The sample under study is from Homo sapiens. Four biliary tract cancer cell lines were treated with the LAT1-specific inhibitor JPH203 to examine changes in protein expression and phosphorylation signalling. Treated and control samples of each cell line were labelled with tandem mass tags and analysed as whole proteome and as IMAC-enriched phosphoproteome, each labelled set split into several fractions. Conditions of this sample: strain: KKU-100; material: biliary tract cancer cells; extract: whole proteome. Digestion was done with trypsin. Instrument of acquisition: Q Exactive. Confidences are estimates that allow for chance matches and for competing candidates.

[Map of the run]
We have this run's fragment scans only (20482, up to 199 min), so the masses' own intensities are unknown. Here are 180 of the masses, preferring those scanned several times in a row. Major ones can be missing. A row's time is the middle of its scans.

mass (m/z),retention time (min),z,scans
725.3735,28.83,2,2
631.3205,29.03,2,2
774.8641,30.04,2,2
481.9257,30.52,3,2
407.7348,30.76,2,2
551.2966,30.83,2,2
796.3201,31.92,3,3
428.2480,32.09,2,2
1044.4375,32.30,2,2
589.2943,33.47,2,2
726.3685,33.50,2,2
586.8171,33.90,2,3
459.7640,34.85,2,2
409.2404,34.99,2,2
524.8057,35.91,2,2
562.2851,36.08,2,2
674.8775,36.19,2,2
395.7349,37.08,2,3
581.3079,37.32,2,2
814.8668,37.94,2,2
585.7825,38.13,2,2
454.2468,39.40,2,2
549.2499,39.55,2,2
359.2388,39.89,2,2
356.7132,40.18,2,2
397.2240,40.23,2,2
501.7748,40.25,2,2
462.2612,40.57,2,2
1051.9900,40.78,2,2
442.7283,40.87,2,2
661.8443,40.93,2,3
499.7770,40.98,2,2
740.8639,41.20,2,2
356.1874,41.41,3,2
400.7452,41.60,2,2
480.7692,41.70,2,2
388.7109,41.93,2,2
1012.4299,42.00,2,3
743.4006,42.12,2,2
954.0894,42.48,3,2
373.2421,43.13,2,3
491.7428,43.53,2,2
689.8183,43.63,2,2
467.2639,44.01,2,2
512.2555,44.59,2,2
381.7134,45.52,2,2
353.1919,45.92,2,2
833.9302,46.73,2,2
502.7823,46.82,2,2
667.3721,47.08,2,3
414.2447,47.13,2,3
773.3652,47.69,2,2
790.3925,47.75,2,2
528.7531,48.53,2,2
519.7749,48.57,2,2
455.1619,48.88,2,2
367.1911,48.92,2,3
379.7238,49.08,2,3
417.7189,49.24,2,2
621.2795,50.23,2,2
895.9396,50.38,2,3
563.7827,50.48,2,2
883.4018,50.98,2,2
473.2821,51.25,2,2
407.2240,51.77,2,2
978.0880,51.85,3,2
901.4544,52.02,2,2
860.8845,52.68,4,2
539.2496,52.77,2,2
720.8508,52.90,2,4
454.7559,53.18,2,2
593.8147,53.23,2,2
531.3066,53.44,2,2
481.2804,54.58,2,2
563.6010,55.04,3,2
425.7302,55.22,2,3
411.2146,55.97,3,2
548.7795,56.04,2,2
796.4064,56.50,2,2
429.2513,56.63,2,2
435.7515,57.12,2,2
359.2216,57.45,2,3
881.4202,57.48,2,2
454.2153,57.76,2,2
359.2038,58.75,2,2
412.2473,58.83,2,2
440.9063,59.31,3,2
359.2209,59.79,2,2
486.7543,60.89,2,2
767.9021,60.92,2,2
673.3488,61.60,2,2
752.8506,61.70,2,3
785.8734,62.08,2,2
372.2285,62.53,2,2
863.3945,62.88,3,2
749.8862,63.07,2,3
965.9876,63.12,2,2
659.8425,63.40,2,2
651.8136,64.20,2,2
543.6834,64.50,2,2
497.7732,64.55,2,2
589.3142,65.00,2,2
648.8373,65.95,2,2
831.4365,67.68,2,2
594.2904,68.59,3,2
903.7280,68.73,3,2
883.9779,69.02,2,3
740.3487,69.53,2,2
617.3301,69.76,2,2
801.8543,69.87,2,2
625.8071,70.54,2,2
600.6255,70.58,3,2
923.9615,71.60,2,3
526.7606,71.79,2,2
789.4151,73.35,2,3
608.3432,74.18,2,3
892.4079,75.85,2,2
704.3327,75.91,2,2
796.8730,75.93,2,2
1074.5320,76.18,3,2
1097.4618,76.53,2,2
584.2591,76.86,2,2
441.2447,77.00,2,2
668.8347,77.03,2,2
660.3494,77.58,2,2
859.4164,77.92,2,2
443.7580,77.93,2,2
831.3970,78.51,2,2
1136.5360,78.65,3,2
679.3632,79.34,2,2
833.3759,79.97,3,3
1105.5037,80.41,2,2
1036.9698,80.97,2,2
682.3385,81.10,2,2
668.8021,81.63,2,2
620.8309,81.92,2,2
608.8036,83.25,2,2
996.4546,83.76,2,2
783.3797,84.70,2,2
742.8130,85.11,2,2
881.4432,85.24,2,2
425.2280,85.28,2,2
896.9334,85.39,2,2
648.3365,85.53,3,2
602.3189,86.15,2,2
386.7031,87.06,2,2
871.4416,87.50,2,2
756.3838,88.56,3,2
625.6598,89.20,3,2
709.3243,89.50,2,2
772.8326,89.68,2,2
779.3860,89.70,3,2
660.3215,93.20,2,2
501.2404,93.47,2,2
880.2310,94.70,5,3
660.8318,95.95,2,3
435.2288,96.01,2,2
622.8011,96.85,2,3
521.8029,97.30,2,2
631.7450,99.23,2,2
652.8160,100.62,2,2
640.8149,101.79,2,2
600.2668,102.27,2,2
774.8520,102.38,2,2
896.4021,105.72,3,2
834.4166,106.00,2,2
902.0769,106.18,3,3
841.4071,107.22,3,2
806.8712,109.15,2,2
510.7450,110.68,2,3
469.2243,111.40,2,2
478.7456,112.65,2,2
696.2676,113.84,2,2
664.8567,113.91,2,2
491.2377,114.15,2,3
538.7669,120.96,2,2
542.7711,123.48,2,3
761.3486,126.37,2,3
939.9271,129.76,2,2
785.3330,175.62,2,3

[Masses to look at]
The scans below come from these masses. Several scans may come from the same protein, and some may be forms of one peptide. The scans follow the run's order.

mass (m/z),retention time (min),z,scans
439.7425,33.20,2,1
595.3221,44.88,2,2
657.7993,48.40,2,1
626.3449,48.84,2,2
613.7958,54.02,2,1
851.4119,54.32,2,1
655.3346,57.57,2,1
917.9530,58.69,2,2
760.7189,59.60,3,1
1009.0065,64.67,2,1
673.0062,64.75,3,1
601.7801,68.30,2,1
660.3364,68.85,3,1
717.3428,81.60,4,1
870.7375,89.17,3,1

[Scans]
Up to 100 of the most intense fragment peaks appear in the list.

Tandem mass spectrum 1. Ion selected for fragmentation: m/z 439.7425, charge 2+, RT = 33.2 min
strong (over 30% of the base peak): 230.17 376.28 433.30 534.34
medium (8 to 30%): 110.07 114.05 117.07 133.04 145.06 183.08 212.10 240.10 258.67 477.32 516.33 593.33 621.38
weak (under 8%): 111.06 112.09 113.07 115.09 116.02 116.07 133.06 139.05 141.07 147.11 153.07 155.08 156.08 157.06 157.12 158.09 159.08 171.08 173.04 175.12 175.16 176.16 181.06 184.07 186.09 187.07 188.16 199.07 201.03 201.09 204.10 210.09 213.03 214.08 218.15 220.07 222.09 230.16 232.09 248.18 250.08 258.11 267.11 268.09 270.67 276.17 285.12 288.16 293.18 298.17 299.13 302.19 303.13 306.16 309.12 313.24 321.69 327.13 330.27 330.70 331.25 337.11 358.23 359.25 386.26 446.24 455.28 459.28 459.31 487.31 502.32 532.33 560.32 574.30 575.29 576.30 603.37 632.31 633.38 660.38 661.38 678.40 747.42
Proposed peptides:
1. [Acetyl]-ASGSGTK[TMT6plex] 99%
Fragment annotation:
y1 376.28
y2 477.32
y3 534.34
y4 621.38
y5 678.40
b1 114.05
b2 201.09
b3 258.11
y1-NH3 359.25
y2-H2O 459.31
y3-H2O 516.33
y4-H2O 603.37
y4-H2O^2+ 302.19
y5-H2O 660.38
y5-H2O^2+ 330.70
y6-H2O 747.42
b2-H2O 183.08
b3-H2O 240.10
b4-H2O 327.13
int SGS-H2O 214.08
int SGS 232.09
int GSGT 303.13
intact tag 230.17

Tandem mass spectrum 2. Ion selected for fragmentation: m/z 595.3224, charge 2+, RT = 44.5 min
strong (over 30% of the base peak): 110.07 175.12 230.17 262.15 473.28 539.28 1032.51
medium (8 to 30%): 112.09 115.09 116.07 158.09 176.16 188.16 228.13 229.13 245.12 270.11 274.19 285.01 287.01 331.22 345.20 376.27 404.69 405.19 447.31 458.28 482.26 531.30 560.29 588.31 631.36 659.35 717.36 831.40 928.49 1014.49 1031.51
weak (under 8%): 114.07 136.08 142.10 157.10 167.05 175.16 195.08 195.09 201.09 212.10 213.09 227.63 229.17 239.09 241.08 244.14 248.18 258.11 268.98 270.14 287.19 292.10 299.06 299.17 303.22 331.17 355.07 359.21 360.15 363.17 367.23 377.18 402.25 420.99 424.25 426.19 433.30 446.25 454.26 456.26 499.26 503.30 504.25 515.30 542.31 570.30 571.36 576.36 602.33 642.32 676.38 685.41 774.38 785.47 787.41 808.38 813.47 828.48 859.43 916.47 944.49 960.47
Proposed peptides:
1. [TMT6plex]-TAEADGGLAR 99%
Fragment annotation:
y1 175.12
y5 473.28
y6 588.31
y7 659.35
y9 859.43
b1 331.22
b2 402.25
b3 531.30
b4 602.33
b5 717.36
b6 774.38
b7 831.40
b8 944.49
y1-NH3 158.09
y2-NH3 229.13
y5-NH3 456.26
y6-H2O 570.30
y7-NH3 642.32
a1 303.22
a3 503.30
int GGL 228.13
int GGLA 299.17
imm(R-NH3) 112.09
intact tag 230.17

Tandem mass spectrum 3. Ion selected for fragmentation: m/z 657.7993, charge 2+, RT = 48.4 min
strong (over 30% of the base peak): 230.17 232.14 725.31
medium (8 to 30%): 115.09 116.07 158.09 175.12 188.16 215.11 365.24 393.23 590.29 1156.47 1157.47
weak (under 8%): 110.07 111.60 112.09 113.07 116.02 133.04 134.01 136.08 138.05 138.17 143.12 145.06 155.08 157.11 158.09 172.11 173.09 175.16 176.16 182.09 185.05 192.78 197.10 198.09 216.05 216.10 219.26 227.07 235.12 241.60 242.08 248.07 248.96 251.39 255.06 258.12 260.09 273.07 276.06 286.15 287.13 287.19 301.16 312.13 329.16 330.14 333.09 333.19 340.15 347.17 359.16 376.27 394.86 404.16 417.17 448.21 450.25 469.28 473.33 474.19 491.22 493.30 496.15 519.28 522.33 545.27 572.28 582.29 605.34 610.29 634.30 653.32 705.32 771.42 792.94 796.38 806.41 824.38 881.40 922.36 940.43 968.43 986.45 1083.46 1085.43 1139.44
Proposed peptides:
1. [TMT6plex]-YGC[Carbamidomethyl]DVGSDGR 99%
Fragment annotation:
y1 175.12
y2 232.14
y3 347.17
y5 491.22
y6 590.29
y7 705.32
y9 922.36
b1 393.23
b2 450.25
b3 610.29
b4 725.31
b5 824.38
b6 881.40
b7 968.43
b8 1083.46
y1-H2O 157.11
y1-NH3 158.09
y2-NH3 215.11
y3-H2O 329.16
y3-NH3 330.14
y4-NH3 417.17
y5-NH3 474.19
y6-H2O 572.28
y6-NH3^2+ 287.13
a1 365.24
a3 582.29
a5 796.38
a7 940.43
int GS 145.06
int GSD-H2O 242.08
int C[Carbamidomethyl]D-CO 248.07
int GSD 260.09
int C[Carbamidomethyl]D 276.06
int GC[Carbamidomethyl]D 333.09
int DVGS 359.16
imm(R-NH3) 112.09
imm(C(cam)) 133.04
imm(Y) 136.08
intact tag 230.17

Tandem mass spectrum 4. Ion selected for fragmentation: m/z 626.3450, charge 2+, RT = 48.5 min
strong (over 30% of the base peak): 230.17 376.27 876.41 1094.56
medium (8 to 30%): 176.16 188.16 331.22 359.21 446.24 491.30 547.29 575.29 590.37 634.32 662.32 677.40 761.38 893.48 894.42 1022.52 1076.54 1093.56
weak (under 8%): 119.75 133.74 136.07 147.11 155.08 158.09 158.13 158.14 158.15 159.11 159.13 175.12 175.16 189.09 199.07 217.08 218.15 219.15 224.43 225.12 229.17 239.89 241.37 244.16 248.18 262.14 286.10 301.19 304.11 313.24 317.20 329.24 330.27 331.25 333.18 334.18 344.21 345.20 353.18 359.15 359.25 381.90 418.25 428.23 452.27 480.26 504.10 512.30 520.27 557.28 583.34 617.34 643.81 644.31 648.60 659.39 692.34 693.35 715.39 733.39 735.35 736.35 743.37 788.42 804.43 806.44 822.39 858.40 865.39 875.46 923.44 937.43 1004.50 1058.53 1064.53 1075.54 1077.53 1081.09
Proposed peptides:
1. [TMT6plex]-ESESVDK[TMT6plex] 99%
Fragment annotation:
y1 376.27
y2 491.30
y3 590.37
y4 677.40
y5 806.44
y6 893.48
b1 359.21
b2 446.24
b3 575.29
b4 662.32
b5 761.38
b6 876.41
y1-NH3 359.25
y4-H2O 659.39
y6-H2O 875.46
b2-H2O 428.23
b3-H2O 557.28
b4-H2O 644.31
b5-H2O 743.37
b6-H2O 858.40
a1 331.22
a2 418.25
a3 547.29
a4 634.32
a5 733.39
precursor-H2O^2+ 617.34
int SE-CO 189.09
int SE-H2O 199.07
int SE 217.08
int SES-H2O 286.10
int SES 304.11
intact tag 230.17

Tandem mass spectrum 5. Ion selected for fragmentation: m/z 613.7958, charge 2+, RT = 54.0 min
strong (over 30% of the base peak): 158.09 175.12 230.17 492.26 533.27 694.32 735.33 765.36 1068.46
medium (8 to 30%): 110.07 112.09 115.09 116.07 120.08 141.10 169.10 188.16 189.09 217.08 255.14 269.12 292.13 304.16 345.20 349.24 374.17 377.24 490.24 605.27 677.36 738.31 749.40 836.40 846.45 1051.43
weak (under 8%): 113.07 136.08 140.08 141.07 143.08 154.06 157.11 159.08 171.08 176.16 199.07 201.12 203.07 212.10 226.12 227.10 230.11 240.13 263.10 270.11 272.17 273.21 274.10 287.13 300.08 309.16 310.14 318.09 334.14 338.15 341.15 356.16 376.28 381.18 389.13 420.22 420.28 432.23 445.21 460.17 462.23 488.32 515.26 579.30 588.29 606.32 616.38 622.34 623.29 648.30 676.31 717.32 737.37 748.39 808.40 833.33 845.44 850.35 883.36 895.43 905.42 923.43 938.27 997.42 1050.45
Proposed peptides:
1. [TMT6plex]-FDSDAASQ[Deamidated]R 99%
Fragment annotation:
y1 175.12
y2 304.16
y4 462.23
y5 533.27
y6 648.30
y7 735.33
y8 850.35
b1 377.24
b2 492.26
b3 579.30
b4 694.32
b5 765.36
b6 836.40
b7 923.43
y1-H2O 157.11
y1-NH3 158.09
y2-NH3 287.13
y3-NH3 374.17
y4-NH3 445.21
y5-H2O 515.26
y7-H2O 717.32
y8-NH3 833.33
b4-H2O 676.31
b7-H2O 905.42
a1 349.24
a5 737.37
a6 808.40
a7 895.43
int AA-CO 115.09
int AS-H2O 141.07
int AA 143.08
int AS 159.08
int SQ[Deamidated]-CO 189.09
int SQ[Deamidated]-H2O 199.07
int DS 203.07
int AAS-H2O 212.10
int SQ[Deamidated] 217.08
int AAS 230.11
int SDA 274.10
int DSD-H2O 300.08
int DSD 318.09
int DSDA 389.13
imm(R-NH3) 112.09
imm(F) 120.08
intact tag 230.17

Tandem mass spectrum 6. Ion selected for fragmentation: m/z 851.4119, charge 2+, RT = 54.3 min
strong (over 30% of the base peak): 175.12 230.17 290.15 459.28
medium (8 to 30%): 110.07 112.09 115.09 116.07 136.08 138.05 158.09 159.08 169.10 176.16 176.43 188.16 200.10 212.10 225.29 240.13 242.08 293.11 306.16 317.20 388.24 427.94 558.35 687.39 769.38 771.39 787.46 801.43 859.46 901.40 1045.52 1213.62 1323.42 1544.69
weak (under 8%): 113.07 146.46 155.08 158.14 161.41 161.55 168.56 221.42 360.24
Proposed peptides:
1. [TMT6plex]-SAAVENPAAQEDDR 99%
Fragment annotation:
y1 175.12
y2 290.15
y8 901.40
b1 317.20
b2 388.24
b3 459.28
b4 558.35
b5 687.39
b6 801.43
y1-NH3 158.09
a2 360.24
int PA 169.10
int AQ 200.10
int NP 212.10
int PAA 240.13
imm(R-NH3) 112.09
intact tag 230.17

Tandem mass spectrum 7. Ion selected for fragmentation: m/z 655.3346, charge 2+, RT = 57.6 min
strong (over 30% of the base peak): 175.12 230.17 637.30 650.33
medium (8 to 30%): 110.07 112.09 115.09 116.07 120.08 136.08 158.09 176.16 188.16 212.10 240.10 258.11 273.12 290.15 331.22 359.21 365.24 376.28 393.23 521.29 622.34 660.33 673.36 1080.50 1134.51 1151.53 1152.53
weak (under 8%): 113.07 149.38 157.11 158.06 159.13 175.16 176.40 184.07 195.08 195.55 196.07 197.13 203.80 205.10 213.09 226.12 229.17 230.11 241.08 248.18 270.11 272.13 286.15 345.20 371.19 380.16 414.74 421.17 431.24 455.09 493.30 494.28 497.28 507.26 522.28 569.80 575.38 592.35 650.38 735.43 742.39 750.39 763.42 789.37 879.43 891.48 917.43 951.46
Proposed peptides:
1. [TMT6plex]-YQEIQEDR 99%
Fragment annotation:
y1 175.12
y2 290.15
y5 660.33
y6 789.37
y7 917.43
b1 393.23
b2 521.29
b3 650.33
b4 763.42
b5 891.48
y1-H2O 157.11
y1-NH3 158.09
y2-H2O 272.13
y2-NH3 273.12
a1 365.24
a2 493.30
a3 622.34
a4 735.43
int QEI 371.19
imm(R-NH3) 112.09
imm(Y) 136.08
intact tag 230.17

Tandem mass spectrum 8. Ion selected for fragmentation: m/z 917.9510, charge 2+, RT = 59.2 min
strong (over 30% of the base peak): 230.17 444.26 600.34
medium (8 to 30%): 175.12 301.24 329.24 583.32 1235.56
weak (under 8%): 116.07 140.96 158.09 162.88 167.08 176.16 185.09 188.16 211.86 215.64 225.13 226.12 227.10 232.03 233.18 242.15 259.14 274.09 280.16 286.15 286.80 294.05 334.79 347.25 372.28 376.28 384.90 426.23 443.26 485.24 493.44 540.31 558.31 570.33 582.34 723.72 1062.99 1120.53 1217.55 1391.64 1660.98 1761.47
Proposed peptides:
1. [TMT6plex]-VN[Deamidated]NSTGTSEDPSLQR 80%
Fragment annotation:
y1 175.12
y5 600.34
y13 1391.64
b1 329.24
b2 444.26
b3 558.31
b9 1120.53
b10 1235.56
y1-NH3 158.09
y2-NH3 286.15
y5-H2O 582.34
y5-NH3 583.32
b10-H2O 1217.55
a1 301.24
int PS-H2O 167.08
int PS 185.09
int LQ 242.15
int PSLQ 426.23
intact tag 230.17

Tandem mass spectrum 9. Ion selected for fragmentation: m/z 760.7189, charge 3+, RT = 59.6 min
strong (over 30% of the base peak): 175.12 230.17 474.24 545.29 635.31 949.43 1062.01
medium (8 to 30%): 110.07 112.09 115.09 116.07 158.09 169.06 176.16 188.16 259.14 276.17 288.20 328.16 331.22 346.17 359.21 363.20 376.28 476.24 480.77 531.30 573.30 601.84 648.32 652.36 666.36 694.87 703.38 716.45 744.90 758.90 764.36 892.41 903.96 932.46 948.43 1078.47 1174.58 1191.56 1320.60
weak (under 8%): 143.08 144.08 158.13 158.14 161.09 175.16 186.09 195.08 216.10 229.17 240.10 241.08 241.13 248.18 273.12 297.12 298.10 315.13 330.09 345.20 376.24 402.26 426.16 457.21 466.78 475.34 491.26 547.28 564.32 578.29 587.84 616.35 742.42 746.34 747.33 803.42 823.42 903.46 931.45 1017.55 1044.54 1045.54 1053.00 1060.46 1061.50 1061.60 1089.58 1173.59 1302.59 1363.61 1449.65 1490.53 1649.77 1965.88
Proposed peptides:
1. [TMT6plex]-EDK[TMT6plex]EELEGQEGSQSTR 99%
Fragment annotation:
y1 175.12
y2 276.17
y3 363.20
y4 491.26
y5 578.29
y6 635.31
y7 764.36
y8 892.41
y9 949.43
y10 1078.47
y11 1191.56
y12 1320.60
y13 1449.65
y14^2+ 903.96
b1 359.21
b2 474.24
b4^2+ 480.77
b5 1089.58
b5^2+ 545.29
b6^2+ 601.84
b7^2+ 666.36
b8^2+ 694.87
b9^2+ 758.90
b10^2+ 823.42
y1-NH3 158.09
y2-NH3 259.14
y3-NH3 346.17
y7-H2O 746.34
y7-NH3 747.33
y10-H2O 1060.46
y12-H2O 1302.59
a1 331.22
int GQ 186.09
int SQ 216.10
int GSQ 273.12
int EGQ-H2O 297.12
int EGQ 315.13
int K[TMT6plex]EE 616.35
imm(R-NH3) 112.09
intact tag 230.17
Probable co-eluting peptide: [TMT6plex]-MDATANDVPSDR [z=2] - b2 476.24, b3 547.28, y5 573.30, b4 648.32, b7 948.43

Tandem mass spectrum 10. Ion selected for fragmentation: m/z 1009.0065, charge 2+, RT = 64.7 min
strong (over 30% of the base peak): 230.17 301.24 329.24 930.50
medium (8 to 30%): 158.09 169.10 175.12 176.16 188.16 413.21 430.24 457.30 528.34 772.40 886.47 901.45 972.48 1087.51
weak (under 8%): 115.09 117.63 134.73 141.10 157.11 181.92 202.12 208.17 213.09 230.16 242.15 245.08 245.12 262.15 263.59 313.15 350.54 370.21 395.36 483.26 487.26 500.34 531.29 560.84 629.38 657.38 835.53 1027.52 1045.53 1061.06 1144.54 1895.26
Proposed peptides:
1. [TMT6plex]-VQAEDEAN[Deamidated]GLQTTPASR 99%
Fragment annotation:
y1 175.12
y2 262.15
y4 430.24
y5 531.29
y9 930.50
y10 1045.53
b1 329.24
b2 457.30
b3 528.34
b4 657.38
b5 772.40
b6 901.45
b7 972.48
b8 1087.51
b9 1144.54
y1-H2O 157.11
y1-NH3 158.09
y2-NH3 245.12
y4-NH3 413.21
y10-H2O 1027.52
a1 301.24
a3 500.34
a4 629.38
int PA-CO 141.10
int PA 169.10
int LQ 242.15
int ED 245.08
intact tag 230.17

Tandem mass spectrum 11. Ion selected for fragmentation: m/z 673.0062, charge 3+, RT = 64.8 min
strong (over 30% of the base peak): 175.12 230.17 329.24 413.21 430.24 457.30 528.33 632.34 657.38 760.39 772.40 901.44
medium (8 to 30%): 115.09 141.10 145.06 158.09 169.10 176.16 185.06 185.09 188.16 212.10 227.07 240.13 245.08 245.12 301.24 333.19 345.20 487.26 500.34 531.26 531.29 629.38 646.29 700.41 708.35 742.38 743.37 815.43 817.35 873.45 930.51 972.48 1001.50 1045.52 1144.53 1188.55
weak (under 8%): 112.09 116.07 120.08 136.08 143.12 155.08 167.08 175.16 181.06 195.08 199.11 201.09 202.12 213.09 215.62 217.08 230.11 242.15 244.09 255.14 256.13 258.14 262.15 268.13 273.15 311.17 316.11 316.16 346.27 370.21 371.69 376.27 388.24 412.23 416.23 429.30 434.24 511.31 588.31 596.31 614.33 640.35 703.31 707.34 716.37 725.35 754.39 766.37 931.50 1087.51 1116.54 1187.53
The same neutral mass as scan 10, at another charge and at about the same time. Shared peaks include scan 10's b6, b7, b8, b9, y1, y2, y4 and y10.
Proposed peptides:
1. [TMT6plex]-VQAEDEAN[Deamidated]GLQTTPASR 99%
Fragment annotation:
y1 175.12
y2 262.15
y3 333.19
y4 430.24
y4^2+ 215.62
y6 632.34
y7 760.39
y10 1045.52
b1 329.24
b2 457.30
b3 528.33
b4 657.38
b5 772.40
b6 901.44
b7 972.48
b8 1087.51
b9 1144.53
y1-NH3 158.09
y2-NH3 245.12
y3-NH3 316.16
y4-H2O 412.23
y4-NH3 413.21
y6-H2O 614.33
y7-H2O 742.38
y7-NH3 743.37
y7-H2O^2+ 371.69
b3-NH3 511.31
b4-NH3 640.35
b5-H2O 754.39
a1 301.24
a2 429.30
a3 500.34
a4 629.38
a6 873.45
int PA-CO 141.10
int PA 169.10
int TP 199.11
int AE 201.09
int QT-CO 202.12
int QT-H2O 212.10
int ED-CO 217.08
int ED-H2O 227.07
int QT 230.11
int LQ 242.15
int AN[Deamidated]G 244.09
int ED 245.08
int PAS 256.13
int AED 316.11
imm(R-NH3) 112.09
intact tag 230.17

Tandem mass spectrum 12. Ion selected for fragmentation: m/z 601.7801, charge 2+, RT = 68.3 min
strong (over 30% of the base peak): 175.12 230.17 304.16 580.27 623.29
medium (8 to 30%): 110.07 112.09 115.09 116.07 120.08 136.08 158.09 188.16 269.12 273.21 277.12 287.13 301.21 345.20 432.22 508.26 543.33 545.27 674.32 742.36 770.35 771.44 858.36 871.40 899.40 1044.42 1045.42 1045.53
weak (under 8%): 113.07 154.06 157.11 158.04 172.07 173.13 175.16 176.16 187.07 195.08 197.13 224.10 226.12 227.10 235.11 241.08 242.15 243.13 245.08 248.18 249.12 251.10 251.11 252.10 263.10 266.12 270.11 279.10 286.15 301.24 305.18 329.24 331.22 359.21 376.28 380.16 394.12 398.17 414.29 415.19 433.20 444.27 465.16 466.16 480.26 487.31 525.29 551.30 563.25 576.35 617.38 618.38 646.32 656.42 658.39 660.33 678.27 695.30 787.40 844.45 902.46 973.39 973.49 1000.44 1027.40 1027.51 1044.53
Proposed peptides:
1. [TMT6plex]-DYDFEER 99%
Fragment annotation:
y1 175.12
y2 304.16
y3 433.20
y4 580.27
y5 695.30
y6 858.36
b1 345.20
b2 508.26
b3 623.29
b4 770.35
b5 899.40
y1-H2O 157.11
y1-NH3 158.09
y2-H2O 286.15
y2-NH3 287.13
y3-H2O 415.19
y4-NH3 563.25
y5-NH3 678.27
a2 480.26
a4 742.36
a5 871.40
int DF-CO 235.11
int FE-CO 249.12
int YD-CO 251.10
int DF 263.10
int FE 277.12
int YD 279.10
imm(R-NH3) 112.09
imm(F) 120.08
imm(Y) 136.08
intact tag 230.17

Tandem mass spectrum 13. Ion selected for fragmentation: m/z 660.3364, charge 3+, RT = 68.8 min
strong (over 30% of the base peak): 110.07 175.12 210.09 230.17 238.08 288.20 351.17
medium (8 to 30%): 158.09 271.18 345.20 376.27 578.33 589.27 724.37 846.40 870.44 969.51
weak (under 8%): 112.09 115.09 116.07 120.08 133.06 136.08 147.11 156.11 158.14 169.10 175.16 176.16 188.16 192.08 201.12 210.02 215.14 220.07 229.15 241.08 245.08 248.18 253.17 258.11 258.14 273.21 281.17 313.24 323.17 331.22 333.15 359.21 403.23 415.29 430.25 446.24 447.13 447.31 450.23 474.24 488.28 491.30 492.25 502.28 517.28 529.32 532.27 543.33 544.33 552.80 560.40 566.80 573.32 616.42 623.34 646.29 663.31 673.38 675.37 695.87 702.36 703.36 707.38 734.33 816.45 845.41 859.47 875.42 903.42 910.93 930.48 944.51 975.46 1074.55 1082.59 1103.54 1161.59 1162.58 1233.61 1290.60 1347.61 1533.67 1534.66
Proposed peptides:
1. [TMT6plex]-DEDGK[TMT6plex]ELSDEDIR 99%
Fragment annotation:
y1 175.12
y2 288.20
y3 403.23
y4 532.27
y6 734.33
y10^2+ 695.87
b1 345.20
b2 474.24
b3 589.27
b4 646.29
b5^2+ 502.28
b6^2+ 566.80
b7^2+ 623.34
b9^2+ 724.37
b11^2+ 846.40
y1-NH3 158.09
y2-NH3 271.18
a2 446.24
int SDED 447.13
imm(R-NH3) 112.09
intact tag 230.17

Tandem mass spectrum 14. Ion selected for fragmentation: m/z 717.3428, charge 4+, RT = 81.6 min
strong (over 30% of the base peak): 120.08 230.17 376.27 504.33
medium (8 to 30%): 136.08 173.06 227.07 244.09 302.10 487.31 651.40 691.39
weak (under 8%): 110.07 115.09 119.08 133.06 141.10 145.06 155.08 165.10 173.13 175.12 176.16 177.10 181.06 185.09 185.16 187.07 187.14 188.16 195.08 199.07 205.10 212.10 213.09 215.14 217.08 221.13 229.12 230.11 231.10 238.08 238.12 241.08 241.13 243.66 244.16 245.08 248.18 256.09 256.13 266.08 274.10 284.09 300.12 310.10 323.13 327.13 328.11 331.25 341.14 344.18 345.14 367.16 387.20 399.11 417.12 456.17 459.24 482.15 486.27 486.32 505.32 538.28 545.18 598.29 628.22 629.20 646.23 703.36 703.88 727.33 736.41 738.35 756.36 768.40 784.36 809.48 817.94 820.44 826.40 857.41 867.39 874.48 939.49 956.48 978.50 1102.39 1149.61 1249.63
Proposed peptides:
1. DGEDQTQDTELVETRPAGDGTFQK[TMT6plex] 99%
Fragment annotation:
y1 376.27
y2 504.33
y3 651.40
y9 1149.61
y11^2+ 703.88
y12^2+ 768.40
y13^2+ 817.94
y14^2+ 874.48
b2 173.06
b3 302.10
b4 417.12
b5 545.18
b6 646.23
y2-H2O 486.32
y2-NH3 487.31
y2-NH3^2+ 244.16
b3-H2O 284.09
b4-H2O 399.11
b6-H2O 628.22
b6-NH3 629.20
a2 145.06
a3 274.10
int GE 187.07
int DT-H2O 199.07
int QT-H2O 212.10
int TE-H2O 213.09
int DT 217.08
int ED-H2O 227.07
int VE 229.12
int QT 230.11
int TE 231.10
int DQ 244.09
int ED 245.08
int DQT-H2O 327.13
int PAGD 341.14
int TEL 344.18
int DQT 345.14
int ETR 387.20
int VETR 486.27
imm(F) 120.08
intact tag 230.17

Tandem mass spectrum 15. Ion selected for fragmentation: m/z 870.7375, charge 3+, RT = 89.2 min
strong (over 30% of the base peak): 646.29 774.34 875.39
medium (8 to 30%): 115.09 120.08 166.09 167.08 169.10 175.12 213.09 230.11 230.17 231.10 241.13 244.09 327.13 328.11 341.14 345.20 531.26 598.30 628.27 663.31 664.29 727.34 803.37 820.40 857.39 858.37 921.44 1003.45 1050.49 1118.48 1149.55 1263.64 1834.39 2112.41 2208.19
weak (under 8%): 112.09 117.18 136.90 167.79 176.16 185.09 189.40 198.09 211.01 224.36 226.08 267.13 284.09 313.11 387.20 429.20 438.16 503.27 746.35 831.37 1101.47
Proposed peptides:
1. [TMT6plex]-DGEDQTQDTELVETRPAGDGTF 99%
Fragment annotation:
y1 166.09
y2 267.13
y7 664.29
y9 921.44
y10 1050.49
y11 1149.55
b1 345.20
b3 531.26
b4 646.29
b5 774.34
b6 875.39
b7 1003.45
b8 1118.48
y8-NH3 803.37
b4-H2O 628.27
b6-H2O 857.39
a3 503.27
a5 746.35
int PA 169.10
int TE-H2O 213.09
int QT 230.11
int TE 231.10
int DQ 244.09
int PAGD 341.14
int ETR 387.20
imm(R-NH3) 112.09
imm(F) 120.08
intact tag 230.17

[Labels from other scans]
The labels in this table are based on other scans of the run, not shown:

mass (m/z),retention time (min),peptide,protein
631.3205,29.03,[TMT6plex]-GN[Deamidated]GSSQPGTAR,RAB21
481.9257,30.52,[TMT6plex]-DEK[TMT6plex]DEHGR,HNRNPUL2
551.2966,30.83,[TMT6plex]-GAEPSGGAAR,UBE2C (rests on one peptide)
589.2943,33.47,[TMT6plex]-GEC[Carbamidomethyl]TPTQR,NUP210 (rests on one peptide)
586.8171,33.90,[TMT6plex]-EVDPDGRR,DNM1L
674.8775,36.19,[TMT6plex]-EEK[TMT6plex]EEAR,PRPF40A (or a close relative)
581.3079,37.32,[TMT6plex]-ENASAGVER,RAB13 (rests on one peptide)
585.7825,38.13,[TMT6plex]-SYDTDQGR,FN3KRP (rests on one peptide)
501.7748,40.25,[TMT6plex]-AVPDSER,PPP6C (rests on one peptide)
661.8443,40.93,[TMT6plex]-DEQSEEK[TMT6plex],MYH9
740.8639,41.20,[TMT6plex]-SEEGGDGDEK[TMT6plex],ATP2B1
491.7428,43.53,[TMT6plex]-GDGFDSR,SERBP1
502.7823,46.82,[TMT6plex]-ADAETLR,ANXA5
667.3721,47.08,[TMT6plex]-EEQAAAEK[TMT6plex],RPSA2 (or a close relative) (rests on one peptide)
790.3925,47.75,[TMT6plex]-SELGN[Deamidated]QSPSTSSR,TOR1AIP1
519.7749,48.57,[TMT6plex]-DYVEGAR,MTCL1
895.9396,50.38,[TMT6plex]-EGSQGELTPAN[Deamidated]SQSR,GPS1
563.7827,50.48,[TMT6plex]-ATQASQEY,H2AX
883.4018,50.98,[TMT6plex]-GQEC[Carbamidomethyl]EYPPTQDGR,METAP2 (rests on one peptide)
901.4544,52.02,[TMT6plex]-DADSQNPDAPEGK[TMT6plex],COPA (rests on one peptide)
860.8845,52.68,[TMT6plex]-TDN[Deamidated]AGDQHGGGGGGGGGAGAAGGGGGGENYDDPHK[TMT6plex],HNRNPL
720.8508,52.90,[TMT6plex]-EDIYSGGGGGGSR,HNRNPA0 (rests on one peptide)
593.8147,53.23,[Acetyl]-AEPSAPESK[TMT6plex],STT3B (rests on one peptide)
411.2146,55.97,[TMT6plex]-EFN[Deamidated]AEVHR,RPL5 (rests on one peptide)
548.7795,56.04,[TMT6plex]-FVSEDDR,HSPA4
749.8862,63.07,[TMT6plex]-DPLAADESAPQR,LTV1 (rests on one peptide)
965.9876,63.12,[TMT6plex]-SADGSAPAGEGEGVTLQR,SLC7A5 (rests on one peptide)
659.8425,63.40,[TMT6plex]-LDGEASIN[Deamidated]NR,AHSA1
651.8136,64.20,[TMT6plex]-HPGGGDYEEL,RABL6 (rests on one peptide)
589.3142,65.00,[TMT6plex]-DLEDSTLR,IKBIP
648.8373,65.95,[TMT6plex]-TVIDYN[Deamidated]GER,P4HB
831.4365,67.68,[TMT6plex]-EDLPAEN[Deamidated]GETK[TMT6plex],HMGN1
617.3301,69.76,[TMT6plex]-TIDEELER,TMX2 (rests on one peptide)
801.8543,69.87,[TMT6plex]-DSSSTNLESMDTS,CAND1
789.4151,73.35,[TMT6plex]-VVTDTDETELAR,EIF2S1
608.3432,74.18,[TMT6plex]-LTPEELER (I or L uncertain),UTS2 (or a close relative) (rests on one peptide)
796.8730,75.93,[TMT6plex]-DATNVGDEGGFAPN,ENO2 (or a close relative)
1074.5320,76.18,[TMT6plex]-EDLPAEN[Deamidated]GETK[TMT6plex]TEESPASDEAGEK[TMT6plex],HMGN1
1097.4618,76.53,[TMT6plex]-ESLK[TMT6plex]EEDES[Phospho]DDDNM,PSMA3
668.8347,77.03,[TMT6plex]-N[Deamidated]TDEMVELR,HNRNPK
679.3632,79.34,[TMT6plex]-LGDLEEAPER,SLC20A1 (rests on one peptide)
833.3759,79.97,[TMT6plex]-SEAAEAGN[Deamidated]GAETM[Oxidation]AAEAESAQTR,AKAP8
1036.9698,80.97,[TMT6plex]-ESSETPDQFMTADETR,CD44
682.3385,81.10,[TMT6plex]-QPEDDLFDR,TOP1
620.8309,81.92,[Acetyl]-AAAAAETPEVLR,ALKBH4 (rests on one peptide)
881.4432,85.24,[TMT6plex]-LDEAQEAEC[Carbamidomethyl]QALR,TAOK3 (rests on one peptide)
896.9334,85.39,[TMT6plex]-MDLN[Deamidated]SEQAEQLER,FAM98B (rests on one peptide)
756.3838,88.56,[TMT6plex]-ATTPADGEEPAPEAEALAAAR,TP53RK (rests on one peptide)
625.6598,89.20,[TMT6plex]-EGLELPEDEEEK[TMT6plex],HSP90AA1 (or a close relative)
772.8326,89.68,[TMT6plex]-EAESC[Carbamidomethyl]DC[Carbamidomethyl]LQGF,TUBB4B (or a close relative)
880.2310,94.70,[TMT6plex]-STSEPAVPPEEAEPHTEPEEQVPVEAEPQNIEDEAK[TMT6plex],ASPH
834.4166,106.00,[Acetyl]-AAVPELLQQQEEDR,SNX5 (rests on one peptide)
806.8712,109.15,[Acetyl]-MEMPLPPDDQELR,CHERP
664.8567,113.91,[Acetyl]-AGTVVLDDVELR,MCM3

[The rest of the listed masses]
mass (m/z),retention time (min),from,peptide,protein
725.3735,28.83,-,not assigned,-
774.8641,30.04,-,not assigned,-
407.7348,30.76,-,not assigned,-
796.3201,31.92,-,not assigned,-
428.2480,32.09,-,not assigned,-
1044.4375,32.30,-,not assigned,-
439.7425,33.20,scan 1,[Acetyl]-ASGSGTK[TMT6plex],ZMAT2
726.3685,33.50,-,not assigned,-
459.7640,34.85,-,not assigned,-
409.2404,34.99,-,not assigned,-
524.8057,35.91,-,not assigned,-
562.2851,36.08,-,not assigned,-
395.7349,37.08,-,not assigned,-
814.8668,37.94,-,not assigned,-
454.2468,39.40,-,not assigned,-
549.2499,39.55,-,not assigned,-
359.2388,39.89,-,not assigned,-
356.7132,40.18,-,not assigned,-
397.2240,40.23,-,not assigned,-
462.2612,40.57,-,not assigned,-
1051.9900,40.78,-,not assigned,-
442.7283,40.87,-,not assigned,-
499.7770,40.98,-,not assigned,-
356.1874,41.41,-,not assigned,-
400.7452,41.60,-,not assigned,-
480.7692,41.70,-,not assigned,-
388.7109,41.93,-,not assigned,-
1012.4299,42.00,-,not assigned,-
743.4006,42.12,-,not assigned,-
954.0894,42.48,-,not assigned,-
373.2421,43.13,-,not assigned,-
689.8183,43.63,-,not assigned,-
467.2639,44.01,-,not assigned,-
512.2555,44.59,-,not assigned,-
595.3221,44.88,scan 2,[TMT6plex]-TAEADGGLAR,NOA1
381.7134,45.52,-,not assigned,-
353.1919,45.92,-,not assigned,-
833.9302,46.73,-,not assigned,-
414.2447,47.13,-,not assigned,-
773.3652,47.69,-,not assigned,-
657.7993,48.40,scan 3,[TMT6plex]-YGC[Carbamidomethyl]DVGSDGR,HLA-A
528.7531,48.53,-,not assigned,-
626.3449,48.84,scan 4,[TMT6plex]-ESESVDK[TMT6plex],HNRNPD
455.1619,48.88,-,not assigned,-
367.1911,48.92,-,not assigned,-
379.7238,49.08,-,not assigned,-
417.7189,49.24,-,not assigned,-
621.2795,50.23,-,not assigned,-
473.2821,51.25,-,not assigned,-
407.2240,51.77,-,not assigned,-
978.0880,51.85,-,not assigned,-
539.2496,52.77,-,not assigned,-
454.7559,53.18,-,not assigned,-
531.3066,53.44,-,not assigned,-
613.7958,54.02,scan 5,[TMT6plex]-FDSDAASQ[Deamidated]R,HLA-A
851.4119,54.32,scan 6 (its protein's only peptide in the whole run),[TMT6plex]-SAAVENPAAQEDDR,ZNF618 (rests on one peptide)
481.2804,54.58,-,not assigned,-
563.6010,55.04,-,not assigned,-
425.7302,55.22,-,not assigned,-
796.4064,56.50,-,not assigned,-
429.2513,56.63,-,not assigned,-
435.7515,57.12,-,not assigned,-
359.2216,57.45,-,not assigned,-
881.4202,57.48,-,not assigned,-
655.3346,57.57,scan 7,[TMT6plex]-YQEIQEDR,CCDC9B
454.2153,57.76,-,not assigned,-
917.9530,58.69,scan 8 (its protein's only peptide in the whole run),[TMT6plex]-VN[Deamidated]NSTGTSEDPSLQR (uncertain),"BAIAP2L1, if the peptide is right (rests on one peptide)"
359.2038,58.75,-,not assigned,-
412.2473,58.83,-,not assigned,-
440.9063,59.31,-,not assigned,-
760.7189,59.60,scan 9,[TMT6plex]-EDK[TMT6plex]EELEGQEGSQSTR,CCDC9B
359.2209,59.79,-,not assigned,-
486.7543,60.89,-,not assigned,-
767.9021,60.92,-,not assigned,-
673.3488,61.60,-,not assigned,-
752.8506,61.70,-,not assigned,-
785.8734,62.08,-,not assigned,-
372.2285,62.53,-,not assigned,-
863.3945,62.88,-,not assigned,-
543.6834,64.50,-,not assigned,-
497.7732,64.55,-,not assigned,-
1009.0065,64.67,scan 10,[TMT6plex]-VQAEDEAN[Deamidated]GLQTTPASR,CLIP1
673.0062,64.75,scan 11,[TMT6plex]-VQAEDEAN[Deamidated]GLQTTPASR,CLIP1
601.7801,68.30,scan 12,[TMT6plex]-DYDFEER,ZMAT2
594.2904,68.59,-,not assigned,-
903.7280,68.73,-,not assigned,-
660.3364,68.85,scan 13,[TMT6plex]-DEDGK[TMT6plex]ELSDEDIR,CYP4F11 (or a close relative)
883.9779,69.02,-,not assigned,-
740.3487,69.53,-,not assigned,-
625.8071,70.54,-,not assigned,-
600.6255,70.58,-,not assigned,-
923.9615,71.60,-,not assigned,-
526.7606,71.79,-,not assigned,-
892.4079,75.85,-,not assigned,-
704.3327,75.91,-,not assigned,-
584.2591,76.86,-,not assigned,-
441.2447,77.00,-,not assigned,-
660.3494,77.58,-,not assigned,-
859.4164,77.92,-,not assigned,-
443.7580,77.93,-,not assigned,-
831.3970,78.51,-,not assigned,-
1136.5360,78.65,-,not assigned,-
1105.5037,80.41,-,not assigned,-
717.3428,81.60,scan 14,DGEDQTQDTELVETRPAGDGTFQK[TMT6plex],HLA-A (or a close relative)
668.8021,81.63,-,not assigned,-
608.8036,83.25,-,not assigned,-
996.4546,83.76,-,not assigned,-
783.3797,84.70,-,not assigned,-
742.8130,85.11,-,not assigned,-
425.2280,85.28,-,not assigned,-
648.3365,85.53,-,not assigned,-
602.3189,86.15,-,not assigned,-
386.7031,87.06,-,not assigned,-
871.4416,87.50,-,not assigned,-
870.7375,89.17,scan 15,[TMT6plex]-DGEDQTQDTELVETRPAGDGTF,HLA-A (or a close relative)
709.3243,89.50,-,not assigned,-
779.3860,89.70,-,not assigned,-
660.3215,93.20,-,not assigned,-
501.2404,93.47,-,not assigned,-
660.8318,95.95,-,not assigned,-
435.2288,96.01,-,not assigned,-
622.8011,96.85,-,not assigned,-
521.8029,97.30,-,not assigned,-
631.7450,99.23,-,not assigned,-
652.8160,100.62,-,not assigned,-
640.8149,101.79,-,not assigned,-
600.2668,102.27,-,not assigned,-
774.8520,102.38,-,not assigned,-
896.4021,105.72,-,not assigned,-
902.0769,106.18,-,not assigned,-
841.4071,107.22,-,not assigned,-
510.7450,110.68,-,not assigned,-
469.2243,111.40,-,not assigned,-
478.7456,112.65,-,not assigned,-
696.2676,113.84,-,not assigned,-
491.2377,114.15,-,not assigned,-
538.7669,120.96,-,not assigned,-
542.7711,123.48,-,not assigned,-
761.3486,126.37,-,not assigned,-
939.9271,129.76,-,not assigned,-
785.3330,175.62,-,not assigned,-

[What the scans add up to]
- Scans 1 and 12: 2 peptides of Zinc finger matrin-type protein 2 (ZMAT2, Q96NC0). These scans cover residues 2-8 and 139-145 of its 199 residues.
- Scans 3, 5, 14 and 15: 4 peptides of HLA class I histocompatibility antigen, A alpha chain (HLA-A, P04439). These scans cover residues 60-68, 123-132 and 244-267 of its 365 residues. 2 of the peptides could also come from a close relative.
- Scans 7 and 9: 2 peptides of Coiled-coil domain-containing protein 9B (CCDC9B, Q6ZUT6). These scans cover residues 84-91 and 345-360 of its 534 residues.